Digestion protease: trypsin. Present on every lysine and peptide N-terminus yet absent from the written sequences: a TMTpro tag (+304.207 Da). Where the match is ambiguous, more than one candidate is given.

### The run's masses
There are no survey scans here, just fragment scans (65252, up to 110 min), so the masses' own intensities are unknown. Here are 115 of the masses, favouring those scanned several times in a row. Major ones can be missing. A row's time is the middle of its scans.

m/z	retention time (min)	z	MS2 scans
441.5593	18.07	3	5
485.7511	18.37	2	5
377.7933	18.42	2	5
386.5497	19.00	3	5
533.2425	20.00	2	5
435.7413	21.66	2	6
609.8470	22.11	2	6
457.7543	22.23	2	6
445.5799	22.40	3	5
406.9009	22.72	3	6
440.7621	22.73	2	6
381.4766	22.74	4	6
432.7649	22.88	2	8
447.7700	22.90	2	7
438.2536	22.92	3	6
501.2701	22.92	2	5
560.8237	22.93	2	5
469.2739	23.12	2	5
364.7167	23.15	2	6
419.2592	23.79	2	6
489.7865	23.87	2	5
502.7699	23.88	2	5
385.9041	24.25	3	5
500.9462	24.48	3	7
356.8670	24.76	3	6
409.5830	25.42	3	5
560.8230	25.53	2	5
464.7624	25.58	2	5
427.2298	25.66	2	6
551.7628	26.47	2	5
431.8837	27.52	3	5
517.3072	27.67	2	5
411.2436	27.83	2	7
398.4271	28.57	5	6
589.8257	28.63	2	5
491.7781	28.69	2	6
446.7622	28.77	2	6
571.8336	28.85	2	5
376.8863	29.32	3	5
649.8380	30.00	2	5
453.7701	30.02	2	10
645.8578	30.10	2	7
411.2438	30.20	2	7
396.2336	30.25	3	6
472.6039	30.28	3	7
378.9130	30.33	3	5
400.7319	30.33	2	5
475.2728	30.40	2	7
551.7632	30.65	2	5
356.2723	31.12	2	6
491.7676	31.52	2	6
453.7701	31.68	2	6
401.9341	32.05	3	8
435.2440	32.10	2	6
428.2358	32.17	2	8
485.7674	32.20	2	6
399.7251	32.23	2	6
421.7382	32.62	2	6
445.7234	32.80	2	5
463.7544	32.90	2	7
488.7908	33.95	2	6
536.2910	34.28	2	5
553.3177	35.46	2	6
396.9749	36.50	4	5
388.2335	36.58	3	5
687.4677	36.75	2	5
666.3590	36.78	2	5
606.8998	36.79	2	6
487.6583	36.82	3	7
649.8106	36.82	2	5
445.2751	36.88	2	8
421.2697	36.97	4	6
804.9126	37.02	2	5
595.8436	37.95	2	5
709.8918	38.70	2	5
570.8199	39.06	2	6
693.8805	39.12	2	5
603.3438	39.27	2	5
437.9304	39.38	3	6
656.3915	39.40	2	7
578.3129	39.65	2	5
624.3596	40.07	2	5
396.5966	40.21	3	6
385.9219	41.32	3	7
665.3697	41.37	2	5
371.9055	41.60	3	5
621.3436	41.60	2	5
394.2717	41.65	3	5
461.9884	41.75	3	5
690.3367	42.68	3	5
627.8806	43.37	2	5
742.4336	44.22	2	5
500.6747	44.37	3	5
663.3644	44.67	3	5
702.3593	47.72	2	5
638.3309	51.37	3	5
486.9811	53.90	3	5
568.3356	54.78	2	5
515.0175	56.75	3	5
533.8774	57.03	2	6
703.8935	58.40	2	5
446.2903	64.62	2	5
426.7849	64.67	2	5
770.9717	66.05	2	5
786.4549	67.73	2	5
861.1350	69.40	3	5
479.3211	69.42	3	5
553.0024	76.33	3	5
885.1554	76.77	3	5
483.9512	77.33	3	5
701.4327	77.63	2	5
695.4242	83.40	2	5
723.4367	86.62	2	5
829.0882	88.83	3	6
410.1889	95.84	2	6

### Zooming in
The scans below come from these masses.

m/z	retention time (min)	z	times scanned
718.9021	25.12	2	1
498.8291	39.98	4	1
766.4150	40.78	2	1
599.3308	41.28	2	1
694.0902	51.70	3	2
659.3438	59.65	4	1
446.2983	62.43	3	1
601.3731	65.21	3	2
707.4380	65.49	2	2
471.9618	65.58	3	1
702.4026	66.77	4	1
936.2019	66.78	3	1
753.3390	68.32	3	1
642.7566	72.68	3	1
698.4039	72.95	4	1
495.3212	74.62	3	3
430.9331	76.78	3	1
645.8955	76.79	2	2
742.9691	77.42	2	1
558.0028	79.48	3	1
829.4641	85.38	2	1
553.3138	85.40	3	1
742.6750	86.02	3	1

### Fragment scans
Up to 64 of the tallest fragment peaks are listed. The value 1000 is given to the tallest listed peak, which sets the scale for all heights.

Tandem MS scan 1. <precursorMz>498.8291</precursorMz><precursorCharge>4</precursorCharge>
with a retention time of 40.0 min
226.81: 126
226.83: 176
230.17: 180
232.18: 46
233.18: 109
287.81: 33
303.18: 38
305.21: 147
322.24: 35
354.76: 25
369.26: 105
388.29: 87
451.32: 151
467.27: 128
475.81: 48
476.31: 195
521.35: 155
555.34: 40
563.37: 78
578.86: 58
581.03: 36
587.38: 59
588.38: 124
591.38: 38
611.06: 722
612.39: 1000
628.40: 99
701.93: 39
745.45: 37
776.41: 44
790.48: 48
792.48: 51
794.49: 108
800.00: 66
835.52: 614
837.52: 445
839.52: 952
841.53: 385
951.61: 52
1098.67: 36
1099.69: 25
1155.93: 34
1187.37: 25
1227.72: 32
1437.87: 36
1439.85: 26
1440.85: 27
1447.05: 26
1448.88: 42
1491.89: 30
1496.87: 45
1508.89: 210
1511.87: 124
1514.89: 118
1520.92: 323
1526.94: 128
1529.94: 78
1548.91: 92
Identified fragments: y1 (451.32), y4^2 (521.35), y5^2 (578.86), y6^2 (628.40), b1^2 (369.26), b3 (951.61), b3^2 (476.31), b5^2 (555.34), whole tag (305.21)
Match: KVDSAKK (fairly high)

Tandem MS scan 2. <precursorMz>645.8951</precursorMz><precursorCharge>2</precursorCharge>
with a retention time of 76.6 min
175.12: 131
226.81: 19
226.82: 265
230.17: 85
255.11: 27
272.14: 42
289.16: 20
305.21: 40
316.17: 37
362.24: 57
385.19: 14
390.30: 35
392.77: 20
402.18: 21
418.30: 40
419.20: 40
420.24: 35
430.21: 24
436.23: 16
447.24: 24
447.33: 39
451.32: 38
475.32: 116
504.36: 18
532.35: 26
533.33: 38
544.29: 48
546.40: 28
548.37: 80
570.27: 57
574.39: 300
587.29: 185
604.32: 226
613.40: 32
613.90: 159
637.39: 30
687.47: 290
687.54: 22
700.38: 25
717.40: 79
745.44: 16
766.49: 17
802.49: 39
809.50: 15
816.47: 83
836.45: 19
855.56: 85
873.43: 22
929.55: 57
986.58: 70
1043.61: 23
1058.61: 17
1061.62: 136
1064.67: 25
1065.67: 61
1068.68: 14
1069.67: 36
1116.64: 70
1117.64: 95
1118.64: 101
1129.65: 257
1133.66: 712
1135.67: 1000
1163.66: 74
Identified fragments: y1 (175.12), y2 (289.16), y3 (436.23), y5 (604.32), y6 (717.40), y7 (816.47), y8 (929.55), b1 (362.24), b2 (475.32), b3 (574.39), b4 (687.47), b6 (855.56), y2-17 (272.14), y3-17 (419.20), y5-17 (587.29), y6-17 (700.38), a2 (447.33), a3 (546.40), parent-17^2 (637.39), PAF internal (316.17), PAFN internal (430.21), whole tag (305.21)
Match: GLVIPAFNR (high)

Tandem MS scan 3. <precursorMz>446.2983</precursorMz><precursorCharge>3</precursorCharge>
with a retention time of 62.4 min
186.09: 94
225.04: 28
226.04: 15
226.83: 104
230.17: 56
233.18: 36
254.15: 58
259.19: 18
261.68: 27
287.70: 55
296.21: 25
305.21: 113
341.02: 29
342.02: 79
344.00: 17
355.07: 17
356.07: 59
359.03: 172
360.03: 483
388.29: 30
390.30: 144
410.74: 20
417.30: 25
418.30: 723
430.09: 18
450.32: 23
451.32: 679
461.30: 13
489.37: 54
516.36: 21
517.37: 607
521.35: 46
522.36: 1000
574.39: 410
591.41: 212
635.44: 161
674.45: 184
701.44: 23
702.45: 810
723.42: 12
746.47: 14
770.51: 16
Identified fragments: y1 (451.32), y2 (522.36), y2^2 (261.68), y3 (635.44), b1 (418.30), b2 (517.37), b3 (574.39), b4 (702.45), y4-17 (746.47), a1 (390.30), a2 (489.37), a4 (674.45), GQ internal (186.09), whole tag (305.21)
Match: LVGQIAK (high)

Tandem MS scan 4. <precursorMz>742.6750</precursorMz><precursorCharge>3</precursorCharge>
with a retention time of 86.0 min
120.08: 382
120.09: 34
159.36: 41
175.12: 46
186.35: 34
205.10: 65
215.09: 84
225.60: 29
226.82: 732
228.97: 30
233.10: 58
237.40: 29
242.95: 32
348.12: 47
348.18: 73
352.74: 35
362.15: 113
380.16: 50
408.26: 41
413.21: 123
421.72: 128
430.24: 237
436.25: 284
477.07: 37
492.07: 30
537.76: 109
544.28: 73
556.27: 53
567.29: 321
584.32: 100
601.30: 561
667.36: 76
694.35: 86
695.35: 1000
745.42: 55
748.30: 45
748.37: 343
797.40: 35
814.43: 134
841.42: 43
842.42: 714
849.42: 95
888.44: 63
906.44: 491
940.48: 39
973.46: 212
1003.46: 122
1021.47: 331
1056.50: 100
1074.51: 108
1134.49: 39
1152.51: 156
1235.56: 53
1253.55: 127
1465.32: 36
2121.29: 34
Identified fragments: y1 (175.12), y4 (430.24), y5 (544.28), y6 (601.30), y7 (748.37), y8 (849.42), y9 (906.44), y10 (1021.47), y11 (1152.51), y12 (1253.55), b1 (436.25), b2 (567.29), b3 (695.35), b4 (842.42), b5 (973.46), b6 (1074.51), y4-17 (413.21), y9-18 (888.44), y10-18 (1003.46), y11-18 (1134.49), b6-18 (1056.50), a1 (408.26), a3 (667.36), a4 (814.43), MT-28 internal (205.10), MT-18 internal (215.09), MT internal (233.10), TMD internal (348.12), FMT-18 internal (362.15), FMT internal (380.16), imm F (120.08)
Match: MMQFMTMDGTFGNPASR (high)

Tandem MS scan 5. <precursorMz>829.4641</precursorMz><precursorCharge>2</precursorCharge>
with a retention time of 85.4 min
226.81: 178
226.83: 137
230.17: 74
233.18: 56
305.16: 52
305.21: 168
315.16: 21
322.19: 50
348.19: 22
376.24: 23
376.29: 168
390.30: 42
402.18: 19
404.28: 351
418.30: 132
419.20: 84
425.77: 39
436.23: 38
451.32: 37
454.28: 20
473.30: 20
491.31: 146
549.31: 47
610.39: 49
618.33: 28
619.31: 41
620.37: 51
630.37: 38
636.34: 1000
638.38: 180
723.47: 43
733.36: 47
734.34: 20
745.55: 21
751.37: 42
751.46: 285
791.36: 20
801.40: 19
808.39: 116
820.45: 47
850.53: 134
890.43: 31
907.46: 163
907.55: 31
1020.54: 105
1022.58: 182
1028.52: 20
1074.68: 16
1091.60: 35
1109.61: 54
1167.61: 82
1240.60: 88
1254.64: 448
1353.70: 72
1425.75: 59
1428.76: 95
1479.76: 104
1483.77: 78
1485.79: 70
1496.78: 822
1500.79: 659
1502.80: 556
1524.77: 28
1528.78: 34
Identified fragments: y2 (322.19), y3 (436.23), y4 (549.31), y5 (636.34), y6 (751.37), y7 (808.39), y8 (907.46), y9 (1020.54), y10 (1167.61), y11 (1254.64), b1 (404.28), b2 (491.31), b3 (638.38), b4 (751.46), b5 (850.53), b6 (907.55), b7 (1022.58), b8 (1109.61), y2-17 (305.16), y3-17 (419.20), y5-18 (618.33), y5-17 (619.31), y6-18 (733.36), y6-17 (734.34), y7-17 (791.36), y8-17 (890.43), b2-18 (473.30), b3-18 (620.37), b8-18 (1091.60), a1 (376.29), a3 (610.39), a4 (723.47), parent-18^2 (820.45), SLN internal (315.16), SFI internal (348.19), whole tag (305.21)
Match: VSFIVGDSLNFR (high)

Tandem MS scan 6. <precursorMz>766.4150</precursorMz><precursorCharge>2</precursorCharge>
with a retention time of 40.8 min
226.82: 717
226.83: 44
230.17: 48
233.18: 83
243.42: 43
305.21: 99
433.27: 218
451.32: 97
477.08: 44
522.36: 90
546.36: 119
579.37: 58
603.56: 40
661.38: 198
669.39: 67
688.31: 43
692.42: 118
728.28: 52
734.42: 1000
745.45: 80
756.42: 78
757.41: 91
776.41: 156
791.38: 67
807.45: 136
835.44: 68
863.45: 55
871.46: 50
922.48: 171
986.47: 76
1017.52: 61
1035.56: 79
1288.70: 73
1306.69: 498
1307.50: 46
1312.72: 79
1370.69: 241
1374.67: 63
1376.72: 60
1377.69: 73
Identified fragments: y1 (451.32), y2 (522.36), y3 (669.39), y4 (756.42), y5 (871.46), y6 (986.47), b1 (433.27), b2 (546.36), b3 (661.38), b4 (776.41), y4-64 (692.42), y5-64 (807.45), y6-64 (922.48), y7-64 (1035.56), b7-64 (1017.52), parent-64^2 (734.42), parent-18^2 (757.41), whole tag (305.21)
Match: QIN(deam)DSM(ox)AK (high)

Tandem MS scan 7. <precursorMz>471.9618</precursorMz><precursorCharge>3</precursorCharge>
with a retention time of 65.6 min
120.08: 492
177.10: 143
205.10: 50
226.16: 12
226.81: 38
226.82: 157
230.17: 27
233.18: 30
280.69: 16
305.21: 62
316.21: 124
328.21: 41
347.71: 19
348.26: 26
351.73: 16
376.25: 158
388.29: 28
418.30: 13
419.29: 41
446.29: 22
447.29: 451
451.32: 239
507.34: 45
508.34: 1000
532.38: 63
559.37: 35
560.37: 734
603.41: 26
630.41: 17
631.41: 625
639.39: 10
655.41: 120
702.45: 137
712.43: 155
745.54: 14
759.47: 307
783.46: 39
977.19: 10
Identified fragments: y1 (451.32), y1^2 (226.16), y2 (508.34), y3 (655.41), y3^2 (328.21), y4 (712.43), y5 (783.46), b1 (376.25), b2 (447.29), b3 (560.37), b4 (631.41), b5 (702.45), b6 (759.47), a1 (348.26), a2 (419.29), a3 (532.38), a4 (603.41), GF-28 internal (177.10), GF internal (205.10), imm F (120.08), whole tag (305.21)
Match: AALAAGFGK (high)

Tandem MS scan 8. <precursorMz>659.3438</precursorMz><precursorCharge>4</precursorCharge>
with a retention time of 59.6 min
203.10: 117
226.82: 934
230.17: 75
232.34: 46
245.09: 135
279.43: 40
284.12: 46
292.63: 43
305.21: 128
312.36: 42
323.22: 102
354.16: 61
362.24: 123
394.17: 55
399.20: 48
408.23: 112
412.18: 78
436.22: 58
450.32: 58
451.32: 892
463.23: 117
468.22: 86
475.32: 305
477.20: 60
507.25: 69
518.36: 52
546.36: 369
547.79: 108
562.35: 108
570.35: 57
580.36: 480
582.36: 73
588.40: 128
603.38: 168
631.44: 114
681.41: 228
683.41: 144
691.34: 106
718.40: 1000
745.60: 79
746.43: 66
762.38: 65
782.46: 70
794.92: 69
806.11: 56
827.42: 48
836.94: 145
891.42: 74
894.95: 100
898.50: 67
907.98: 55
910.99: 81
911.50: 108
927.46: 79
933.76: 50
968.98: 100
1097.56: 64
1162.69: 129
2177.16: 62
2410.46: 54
Identified fragments: y1 (451.32), y2 (580.36), y3 (681.41), y4 (782.46), y5 (911.50), y7 (1097.56), y12^2 (836.94), b1 (362.24), b2 (475.32), b3 (603.38), b4 (718.40), y2-18 (562.35), TT internal (203.10), PM(ox) internal (245.09), PIDH internal (463.23), PIDHID internal (691.34), whole tag (305.21)
Match: GLQDPM(ox)PIDHIDAETTEK (high)

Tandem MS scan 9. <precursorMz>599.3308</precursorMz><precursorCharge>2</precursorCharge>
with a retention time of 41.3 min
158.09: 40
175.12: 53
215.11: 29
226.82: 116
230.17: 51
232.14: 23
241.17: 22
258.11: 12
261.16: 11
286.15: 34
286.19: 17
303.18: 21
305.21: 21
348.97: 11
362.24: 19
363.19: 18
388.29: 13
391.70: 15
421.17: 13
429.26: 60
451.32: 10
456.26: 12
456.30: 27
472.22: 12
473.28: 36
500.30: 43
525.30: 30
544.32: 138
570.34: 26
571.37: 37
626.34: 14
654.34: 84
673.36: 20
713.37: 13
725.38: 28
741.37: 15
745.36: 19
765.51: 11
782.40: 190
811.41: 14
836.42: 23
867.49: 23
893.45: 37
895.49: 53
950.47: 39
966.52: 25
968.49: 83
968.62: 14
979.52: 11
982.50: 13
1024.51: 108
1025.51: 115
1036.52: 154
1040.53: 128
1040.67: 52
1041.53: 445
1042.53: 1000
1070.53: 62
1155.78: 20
Identified fragments: y1 (175.12), y2 (232.14), y3 (303.18), y5 (473.28), y6 (544.32), y7 (673.36), y8 (836.42), b1 (362.24), b2 (525.30), b3 (654.34), b4 (725.38), b5 (782.40), b6 (895.49), b7 (966.52), y1-17 (158.09), y2-17 (215.11), y3-17 (286.15), y5-17 (456.26), a3 (626.34), a6 (867.49), Q(deam)AG internal (258.11), YQ(deam)AG internal (421.17), whole tag (305.21)
Match: GYQ(deam)AGIAGR (high)

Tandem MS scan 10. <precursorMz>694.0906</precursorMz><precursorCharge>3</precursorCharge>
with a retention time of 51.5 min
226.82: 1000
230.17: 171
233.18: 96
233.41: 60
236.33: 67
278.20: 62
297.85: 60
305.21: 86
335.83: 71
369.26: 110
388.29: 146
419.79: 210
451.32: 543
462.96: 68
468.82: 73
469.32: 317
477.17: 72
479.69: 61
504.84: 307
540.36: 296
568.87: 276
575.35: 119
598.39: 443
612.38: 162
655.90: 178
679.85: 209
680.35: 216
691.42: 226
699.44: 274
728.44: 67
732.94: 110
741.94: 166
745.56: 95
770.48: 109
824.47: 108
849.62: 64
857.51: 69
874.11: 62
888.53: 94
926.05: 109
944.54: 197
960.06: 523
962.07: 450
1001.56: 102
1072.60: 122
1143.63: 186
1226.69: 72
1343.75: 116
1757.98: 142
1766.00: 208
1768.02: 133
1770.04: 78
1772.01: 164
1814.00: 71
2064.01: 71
Identified fragments: y1 (451.32), y2 (598.39), y3 (699.44), y4 (770.48), y5 (857.51), y6 (944.54), y7 (1001.56), y8 (1072.60), y9 (1143.63), y11 (1343.75), b1^2 (369.26), b2^2 (419.79), b3^2 (469.32), b4^2 (504.84), b5^2 (540.36), b6^2 (568.87), b7^2 (612.38), b8^2 (655.90), b9^2 (691.42), b10^2 (741.94), b10-18^2 (732.94), whole tag (305.21)
Match: KTVAAGSSATFK (high)

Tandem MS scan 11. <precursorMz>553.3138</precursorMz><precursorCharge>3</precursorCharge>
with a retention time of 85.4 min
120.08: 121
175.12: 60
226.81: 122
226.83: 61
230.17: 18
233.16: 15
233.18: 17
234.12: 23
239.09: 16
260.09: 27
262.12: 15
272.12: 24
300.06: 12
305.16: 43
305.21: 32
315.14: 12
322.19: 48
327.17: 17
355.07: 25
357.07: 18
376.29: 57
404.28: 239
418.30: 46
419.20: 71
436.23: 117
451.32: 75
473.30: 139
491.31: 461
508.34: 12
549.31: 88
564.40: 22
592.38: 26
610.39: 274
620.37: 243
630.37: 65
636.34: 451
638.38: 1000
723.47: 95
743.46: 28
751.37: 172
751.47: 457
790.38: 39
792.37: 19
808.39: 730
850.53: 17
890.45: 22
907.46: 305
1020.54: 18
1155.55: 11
The same neutral mass as scan 5, in a different charge state and at about the same time. The peaks in common include scan 5's y2, y3, y4, y5, y6, y7, y8 and y9.
Identified fragments: y1 (175.12), y2 (322.19), y3 (436.23), y4 (549.31), y5 (636.34), y6 (751.37), y7 (808.39), y8 (907.46), y9 (1020.54), b1 (404.28), b2 (491.31), b3 (638.38), b4 (751.47), b5 (850.53), y2-17 (305.16), y3-17 (419.20), y7-18 (790.38), b2-18 (473.30), b3-18 (620.37), a1 (376.29), a3 (610.39), a4 (723.47), NF-28 internal (234.12), GDS internal (260.09), NF internal (262.12), VGD internal (272.12), imm F (120.08), whole tag (305.21)
Match: VSFIVGDSLNFR (high)

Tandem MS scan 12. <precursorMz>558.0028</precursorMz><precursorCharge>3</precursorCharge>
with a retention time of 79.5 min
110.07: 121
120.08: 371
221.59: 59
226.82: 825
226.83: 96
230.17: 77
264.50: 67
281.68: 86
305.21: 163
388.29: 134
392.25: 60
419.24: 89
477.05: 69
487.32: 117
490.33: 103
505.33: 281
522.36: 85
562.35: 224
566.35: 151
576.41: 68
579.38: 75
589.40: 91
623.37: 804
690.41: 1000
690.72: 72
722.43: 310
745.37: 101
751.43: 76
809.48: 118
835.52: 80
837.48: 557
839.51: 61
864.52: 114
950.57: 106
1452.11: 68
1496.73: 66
Identified fragments: y2 (566.35), y3 (623.37), y4 (722.43), y5 (835.52), b1 (392.25), b2 (505.33), b3 (562.35), b4 (690.41), b5 (837.48), b6 (950.57), b2-18 (487.32), a5 (809.48), GK internal (490.33), VGK internal (589.40), imm F (120.08), whole tag (305.21)
Match: SIGQFLVGKD (high)

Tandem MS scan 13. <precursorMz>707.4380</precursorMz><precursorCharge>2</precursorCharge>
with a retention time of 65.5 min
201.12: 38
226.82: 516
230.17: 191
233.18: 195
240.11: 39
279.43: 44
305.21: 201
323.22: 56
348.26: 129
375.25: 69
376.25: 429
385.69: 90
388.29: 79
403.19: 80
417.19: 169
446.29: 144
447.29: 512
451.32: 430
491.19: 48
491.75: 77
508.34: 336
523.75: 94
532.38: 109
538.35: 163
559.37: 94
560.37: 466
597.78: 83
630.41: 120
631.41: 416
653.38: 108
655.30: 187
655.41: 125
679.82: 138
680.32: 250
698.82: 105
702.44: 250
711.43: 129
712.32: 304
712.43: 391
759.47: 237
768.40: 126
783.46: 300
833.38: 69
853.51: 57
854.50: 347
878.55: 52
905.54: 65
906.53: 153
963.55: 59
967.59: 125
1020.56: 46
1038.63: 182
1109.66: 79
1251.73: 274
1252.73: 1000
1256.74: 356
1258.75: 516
The same neutral mass as scan 7, at another charge and at about the same time. Recurring here: that scan's b4, b5, b6, y1, y2, y3, y4 and y5.
Identified fragments: y1 (451.32), y2 (508.34), y3 (655.41), y4 (712.43), y5 (783.46), y6 (854.50), y7 (967.59), y8 (1038.63), b1 (376.25), b2 (447.29), b3 (560.37), b4 (631.41), b5 (702.44), b6 (759.47), b7 (906.53), b8 (963.55), a1 (348.26), a3 (532.38), whole tag (305.21)
Match: AALAAGFGK (high)

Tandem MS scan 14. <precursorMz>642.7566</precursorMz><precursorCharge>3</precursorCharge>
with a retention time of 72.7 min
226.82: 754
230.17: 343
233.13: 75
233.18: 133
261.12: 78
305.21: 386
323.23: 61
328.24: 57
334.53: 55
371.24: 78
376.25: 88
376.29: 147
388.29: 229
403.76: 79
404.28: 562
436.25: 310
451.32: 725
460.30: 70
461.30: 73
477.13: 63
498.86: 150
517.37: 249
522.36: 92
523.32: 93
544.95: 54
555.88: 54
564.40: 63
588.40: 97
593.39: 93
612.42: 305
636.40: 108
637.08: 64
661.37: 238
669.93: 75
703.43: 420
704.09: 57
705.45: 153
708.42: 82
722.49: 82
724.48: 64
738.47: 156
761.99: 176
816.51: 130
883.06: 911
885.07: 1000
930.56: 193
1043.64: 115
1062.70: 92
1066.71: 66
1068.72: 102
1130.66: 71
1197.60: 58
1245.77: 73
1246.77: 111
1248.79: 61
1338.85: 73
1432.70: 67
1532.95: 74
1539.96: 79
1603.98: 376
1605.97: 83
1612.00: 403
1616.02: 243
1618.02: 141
Identified fragments: y1 (451.32), y3^2 (498.86), y4^2 (555.88), y5^2 (612.42), y6 (1338.85), y6^2 (669.93), y7^2 (705.45), y8^2 (761.99), b1 (404.28), b2 (517.37), b3 (588.40), b4 (703.43), b5 (816.51), b6 (930.56), b7 (1043.64), b8^2 (738.47), a1 (376.29), parent-17^3 (637.08), whole tag (305.21)
Match: VIADLNLKK (high)

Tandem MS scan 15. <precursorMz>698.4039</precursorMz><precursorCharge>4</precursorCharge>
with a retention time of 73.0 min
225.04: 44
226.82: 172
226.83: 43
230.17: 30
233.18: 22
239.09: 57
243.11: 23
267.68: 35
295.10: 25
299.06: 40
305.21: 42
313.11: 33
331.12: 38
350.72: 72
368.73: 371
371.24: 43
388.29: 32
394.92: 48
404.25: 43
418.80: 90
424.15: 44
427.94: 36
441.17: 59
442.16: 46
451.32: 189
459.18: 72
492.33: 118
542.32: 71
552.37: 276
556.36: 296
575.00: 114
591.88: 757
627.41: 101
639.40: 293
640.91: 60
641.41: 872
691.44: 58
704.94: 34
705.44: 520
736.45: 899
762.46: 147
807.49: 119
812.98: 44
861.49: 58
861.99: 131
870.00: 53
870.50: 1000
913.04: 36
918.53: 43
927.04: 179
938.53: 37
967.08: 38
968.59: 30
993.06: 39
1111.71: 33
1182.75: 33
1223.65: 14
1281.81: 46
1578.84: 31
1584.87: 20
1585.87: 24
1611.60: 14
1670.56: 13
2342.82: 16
Identified fragments: y1 (451.32), y2 (552.37), y3 (639.40), y4 (736.45), y4^2 (368.73), y5 (807.49), y5^2 (404.25), y6 (938.53), b2^2 (418.80), b3^2 (492.33), b4 (1111.71), b4^2 (556.36), b5 (1182.75), b5^2 (591.88), b6 (1281.81), b6^2 (641.41), b7^2 (705.44), b8^2 (762.46), b9^2 (812.98), b10^2 (870.50), b11^2 (927.04), y2-18^2 (267.68), b10-18^2 (861.49), b10-17^2 (861.99), b11-17^2 (918.53), QN internal (243.11), NTD-18 internal (313.11), NTD internal (331.12), QNTD internal (459.18), whole tag (305.21)
Match: KVFQAVQNTDLMAPSTK (high)

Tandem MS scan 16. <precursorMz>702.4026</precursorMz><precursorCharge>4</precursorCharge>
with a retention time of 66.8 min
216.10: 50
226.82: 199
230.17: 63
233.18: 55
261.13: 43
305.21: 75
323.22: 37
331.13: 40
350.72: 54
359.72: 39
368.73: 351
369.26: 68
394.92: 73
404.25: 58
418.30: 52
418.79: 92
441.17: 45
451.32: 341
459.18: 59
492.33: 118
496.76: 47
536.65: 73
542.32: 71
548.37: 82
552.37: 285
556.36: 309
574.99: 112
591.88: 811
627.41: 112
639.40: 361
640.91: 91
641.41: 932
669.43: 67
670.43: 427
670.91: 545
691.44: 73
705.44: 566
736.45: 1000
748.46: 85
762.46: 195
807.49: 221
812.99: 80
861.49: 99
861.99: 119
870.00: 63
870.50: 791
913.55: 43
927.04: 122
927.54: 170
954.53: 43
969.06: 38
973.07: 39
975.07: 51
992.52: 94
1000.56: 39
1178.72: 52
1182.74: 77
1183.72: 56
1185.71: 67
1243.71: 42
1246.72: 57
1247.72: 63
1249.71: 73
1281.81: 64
Compared with scan 15, the neutral mass is about 15.99 Da heavier. Shared peaks include that scan's b11^2, y1, y2, y3, y4, y4^2, y5 and y5^2. Shifted by that mass: that scan's y6 to 954.53.
Identified fragments: y1 (451.32), y2 (552.37), y3 (639.40), y4 (736.45), y4^2 (368.73), y5 (807.49), y5^2 (404.25), y6 (954.53), b1^2 (369.26), b2^2 (418.79), b3^2 (492.33), b4^2 (556.36), b5 (1182.74), b5^2 (591.88), b6 (1281.81), b6^2 (641.41), b7^2 (705.44), b8^2 (762.46), b9^2 (812.99), b10^2 (870.50), b11^2 (927.04), b12^2 (1000.56), y4-18^2 (359.72), b10-18^2 (861.49), b10-17^2 (861.99), NT internal (216.10), LM(ox) internal (261.13), NTD internal (331.13), QNTD internal (459.18), whole tag (305.21), b11^2+i (927.54)
Match: KVFQAVQNTDLM(ox)APSTK (high)

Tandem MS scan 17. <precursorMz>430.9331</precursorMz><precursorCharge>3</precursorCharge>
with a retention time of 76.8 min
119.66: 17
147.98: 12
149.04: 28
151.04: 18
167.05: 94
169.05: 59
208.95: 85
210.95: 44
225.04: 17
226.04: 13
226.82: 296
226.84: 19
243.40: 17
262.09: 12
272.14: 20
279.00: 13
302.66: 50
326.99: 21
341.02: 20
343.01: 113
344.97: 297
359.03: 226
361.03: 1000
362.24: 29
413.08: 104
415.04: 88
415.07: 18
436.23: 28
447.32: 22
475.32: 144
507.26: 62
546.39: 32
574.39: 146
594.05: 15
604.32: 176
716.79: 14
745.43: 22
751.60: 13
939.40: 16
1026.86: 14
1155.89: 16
The same neutral mass as scan 2, in a different charge state and at about the same time. The peaks in common include scan 2's b1, b2, b3, y3 and y5.
Identified fragments: y3 (436.23), y4 (507.26), y5 (604.32), y5^2 (302.66), b1 (362.24), b2 (475.32), b3 (574.39), y2-17 (272.14), a2 (447.32), a3 (546.39)
Match: GLVIPAFNR (high)

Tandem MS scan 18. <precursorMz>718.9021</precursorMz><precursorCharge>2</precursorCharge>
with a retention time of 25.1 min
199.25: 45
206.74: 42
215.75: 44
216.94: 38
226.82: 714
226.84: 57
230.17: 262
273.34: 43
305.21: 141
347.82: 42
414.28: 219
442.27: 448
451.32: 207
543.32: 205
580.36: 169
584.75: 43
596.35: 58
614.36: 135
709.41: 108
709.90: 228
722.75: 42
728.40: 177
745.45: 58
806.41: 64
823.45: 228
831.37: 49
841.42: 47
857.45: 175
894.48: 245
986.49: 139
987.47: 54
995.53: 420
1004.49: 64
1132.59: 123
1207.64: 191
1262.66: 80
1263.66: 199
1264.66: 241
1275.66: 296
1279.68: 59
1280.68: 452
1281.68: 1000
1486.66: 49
Identified fragments: y1 (451.32), y2 (580.36), y3 (709.41), y4 (823.45), y5 (894.48), y6 (995.53), b1 (442.27), b2 (543.32), b3 (614.36), b4 (728.40), b5 (857.45), b6 (986.49), y4-17 (806.41), b3-18 (596.35), a1 (414.28), parent-18^2 (709.90), whole tag (305.21)
Match: HTANEEK (high)

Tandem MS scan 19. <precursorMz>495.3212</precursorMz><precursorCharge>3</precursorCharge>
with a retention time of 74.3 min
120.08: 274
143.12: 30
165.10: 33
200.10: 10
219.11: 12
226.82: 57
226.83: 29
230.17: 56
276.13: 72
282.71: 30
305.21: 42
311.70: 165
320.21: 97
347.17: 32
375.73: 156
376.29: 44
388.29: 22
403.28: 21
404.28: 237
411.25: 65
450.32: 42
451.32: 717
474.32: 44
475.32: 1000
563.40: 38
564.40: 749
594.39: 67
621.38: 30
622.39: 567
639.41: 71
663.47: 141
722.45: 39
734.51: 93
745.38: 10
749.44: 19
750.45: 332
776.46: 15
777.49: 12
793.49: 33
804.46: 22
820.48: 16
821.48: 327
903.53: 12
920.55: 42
Identified fragments: y1 (451.32), y2 (564.40), y2^2 (282.71), y3 (663.47), y4 (734.51), b1 (404.28), b2 (475.32), b3 (622.39), b4 (750.45), b5 (821.48), b6 (920.55), b5-17 (804.46), b6-17 (903.53), a1 (376.29), a3 (594.39), a4 (722.45), a5 (793.49), QA internal (200.10), AF internal (219.11), FQ internal (276.13), AFQ internal (347.17), imm F (120.08), whole tag (305.21)
Match: VAFQAVIK (high)

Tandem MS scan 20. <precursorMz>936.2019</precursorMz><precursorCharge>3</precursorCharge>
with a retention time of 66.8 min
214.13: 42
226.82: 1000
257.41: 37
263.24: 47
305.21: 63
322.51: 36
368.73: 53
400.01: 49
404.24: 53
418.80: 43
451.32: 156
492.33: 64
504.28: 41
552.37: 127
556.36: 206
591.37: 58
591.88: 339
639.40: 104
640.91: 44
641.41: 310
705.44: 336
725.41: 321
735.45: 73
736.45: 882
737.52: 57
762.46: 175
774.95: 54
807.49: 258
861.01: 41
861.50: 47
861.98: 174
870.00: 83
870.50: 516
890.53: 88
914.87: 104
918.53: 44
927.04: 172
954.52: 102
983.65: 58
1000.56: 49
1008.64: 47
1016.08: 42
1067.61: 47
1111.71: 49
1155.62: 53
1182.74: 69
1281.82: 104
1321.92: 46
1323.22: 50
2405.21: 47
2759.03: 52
Same neutral mass as scan 16, in a different charge state and at about the same time. Shared peaks include scan 16's y1, y2, y3, y4, y4^2, y5, y5^2 and y6.
Identified fragments: y1 (451.32), y2 (552.37), y3 (639.40), y4 (736.45), y4^2 (368.73), y5 (807.49), y5^2 (404.24), y6 (954.52), y7 (1067.61), b1 (737.52), b2^2 (418.80), b3 (983.65), b3^2 (492.33), b4 (1111.71), b4^2 (556.36), b5 (1182.74), b5^2 (591.88), b6 (1281.82), b6^2 (641.41), b7^2 (705.44), b8^2 (762.46), b10^2 (870.50), b11^2 (927.04), b12^2 (1000.56), y6-64 (890.53), b10-18^2 (861.50), b10-17^2 (861.98), b11-17^2 (918.53), parent-64^3 (914.87), whole tag (305.21)
Match: KVFQAVQNTDLM(ox)APSTK (high)

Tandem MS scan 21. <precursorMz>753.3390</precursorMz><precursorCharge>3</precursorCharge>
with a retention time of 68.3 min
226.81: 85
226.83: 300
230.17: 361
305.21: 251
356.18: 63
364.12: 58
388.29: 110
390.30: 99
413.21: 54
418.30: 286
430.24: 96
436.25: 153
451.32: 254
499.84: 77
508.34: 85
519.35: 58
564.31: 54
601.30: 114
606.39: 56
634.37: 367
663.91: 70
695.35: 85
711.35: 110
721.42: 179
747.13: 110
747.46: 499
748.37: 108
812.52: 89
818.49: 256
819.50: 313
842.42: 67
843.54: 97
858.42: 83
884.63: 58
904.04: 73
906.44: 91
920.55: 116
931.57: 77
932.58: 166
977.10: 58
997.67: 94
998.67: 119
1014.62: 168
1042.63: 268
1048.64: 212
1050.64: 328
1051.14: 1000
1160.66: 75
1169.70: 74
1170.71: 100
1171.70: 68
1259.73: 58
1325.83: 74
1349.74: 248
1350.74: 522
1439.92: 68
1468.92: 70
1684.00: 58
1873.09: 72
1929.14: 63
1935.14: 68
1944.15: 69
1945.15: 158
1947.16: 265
Identified fragments: y4 (430.24), y6 (601.30), y7 (748.37), y9 (906.44), b1 (436.25), b3 (711.35), b4 (858.42), y4-17 (413.21), whole tag (305.21)
Match: MM(ox)QFMTM(ox)DGTFGNPASR (very low); else MM(ox)QFM(ox)TMDGTFGNPASR (very low); else MMQFM(ox)TM(ox)DGTFGNPASR (very low)
Same sequence; the site is what is uncertain.
Probable co-eluting peptide: LTDLAINNVNKK (3+, m/z 752.47): y1 (451.32), b2 (519.35), b3 (634.37), b5 (818.49), b6 (931.57), y3 (997.67)

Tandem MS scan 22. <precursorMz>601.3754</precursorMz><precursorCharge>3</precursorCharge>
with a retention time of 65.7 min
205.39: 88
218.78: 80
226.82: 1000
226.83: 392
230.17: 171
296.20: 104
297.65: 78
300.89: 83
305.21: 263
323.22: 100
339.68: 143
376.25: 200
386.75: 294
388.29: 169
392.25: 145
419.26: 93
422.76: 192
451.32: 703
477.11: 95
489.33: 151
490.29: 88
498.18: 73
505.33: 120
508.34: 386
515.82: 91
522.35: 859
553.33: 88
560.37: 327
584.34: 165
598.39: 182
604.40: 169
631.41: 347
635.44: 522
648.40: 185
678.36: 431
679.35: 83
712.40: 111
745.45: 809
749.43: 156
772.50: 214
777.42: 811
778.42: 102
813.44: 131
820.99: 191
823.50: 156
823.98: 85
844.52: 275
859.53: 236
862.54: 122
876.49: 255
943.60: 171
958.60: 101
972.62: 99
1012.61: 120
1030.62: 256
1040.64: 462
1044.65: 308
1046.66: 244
Identified fragments: y1 (451.32), y2 (522.35), y3 (635.44), y4 (772.50), y4^2 (386.75), y5 (859.53), y6 (958.60), b1 (376.25), b2 (489.33), b3 (560.37), b4 (631.41), b5 (745.45), b6 (844.52), b7 (943.60), b8 (1030.62), b9^2 (584.34), y2-17 (505.33), y7-17 (1040.64), b8-18 (1012.61), whole tag (305.21)
Match: ALAANVVSHLAK (high)

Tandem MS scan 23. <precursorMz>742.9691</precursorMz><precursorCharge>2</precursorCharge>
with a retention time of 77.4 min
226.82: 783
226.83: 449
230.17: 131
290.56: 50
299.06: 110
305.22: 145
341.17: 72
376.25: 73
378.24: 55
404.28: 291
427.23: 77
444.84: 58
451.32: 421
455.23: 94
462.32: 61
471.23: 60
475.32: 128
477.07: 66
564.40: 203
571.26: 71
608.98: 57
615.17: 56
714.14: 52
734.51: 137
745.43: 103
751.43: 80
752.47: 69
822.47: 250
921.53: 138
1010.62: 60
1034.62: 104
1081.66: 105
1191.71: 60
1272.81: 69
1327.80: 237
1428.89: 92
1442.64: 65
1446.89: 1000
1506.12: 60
Relative to scan 19, this peptide measures about 0.98 Da heavier. The peaks in common include scan 19's b1, b2, y1, y2 and y4. Moved by the same mass: scan 19's b4 to 751.43, b5 to 822.47, b6 to 921.53.
Identified fragments: y1 (451.32), y2 (564.40), y4 (734.51), y6 (1010.62), y7 (1081.66), b1 (404.28), b2 (475.32), b4 (751.43), b5 (822.47), b6 (921.53), b7 (1034.62), whole tag (305.22)
Match: VAFQ(deam)AVIK (high)

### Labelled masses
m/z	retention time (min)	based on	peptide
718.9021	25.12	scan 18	HTANEEK
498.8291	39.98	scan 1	KVDSAKK
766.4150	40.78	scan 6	QIN(deam)DSM(ox)AK
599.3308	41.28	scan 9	GYQ(deam)AGIAGR
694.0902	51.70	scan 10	KTVAAGSSATFK
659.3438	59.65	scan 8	GLQDPM(ox)PIDHIDAETTEK
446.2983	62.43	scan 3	LVGQIAK
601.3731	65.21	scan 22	ALAANVVSHLAK
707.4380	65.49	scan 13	AALAAGFGK
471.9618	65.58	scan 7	AALAAGFGK
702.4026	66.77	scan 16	KVFQAVQNTDLM(ox)APSTK
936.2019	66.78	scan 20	KVFQAVQNTDLM(ox)APSTK
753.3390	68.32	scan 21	MM(ox)QFMTM(ox)DGTFGNPASR (site uncertain)
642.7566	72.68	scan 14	VIADLNLKK
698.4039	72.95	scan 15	KVFQAVQNTDLMAPSTK
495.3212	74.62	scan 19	VAFQAVIK
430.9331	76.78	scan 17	GLVIPAFNR
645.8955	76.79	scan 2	GLVIPAFNR
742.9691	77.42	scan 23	VAFQ(deam)AVIK
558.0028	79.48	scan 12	SIGQFLVGKD
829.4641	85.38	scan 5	VSFIVGDSLNFR
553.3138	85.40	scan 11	VSFIVGDSLNFR
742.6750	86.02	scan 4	MMQFMTMDGTFGNPASR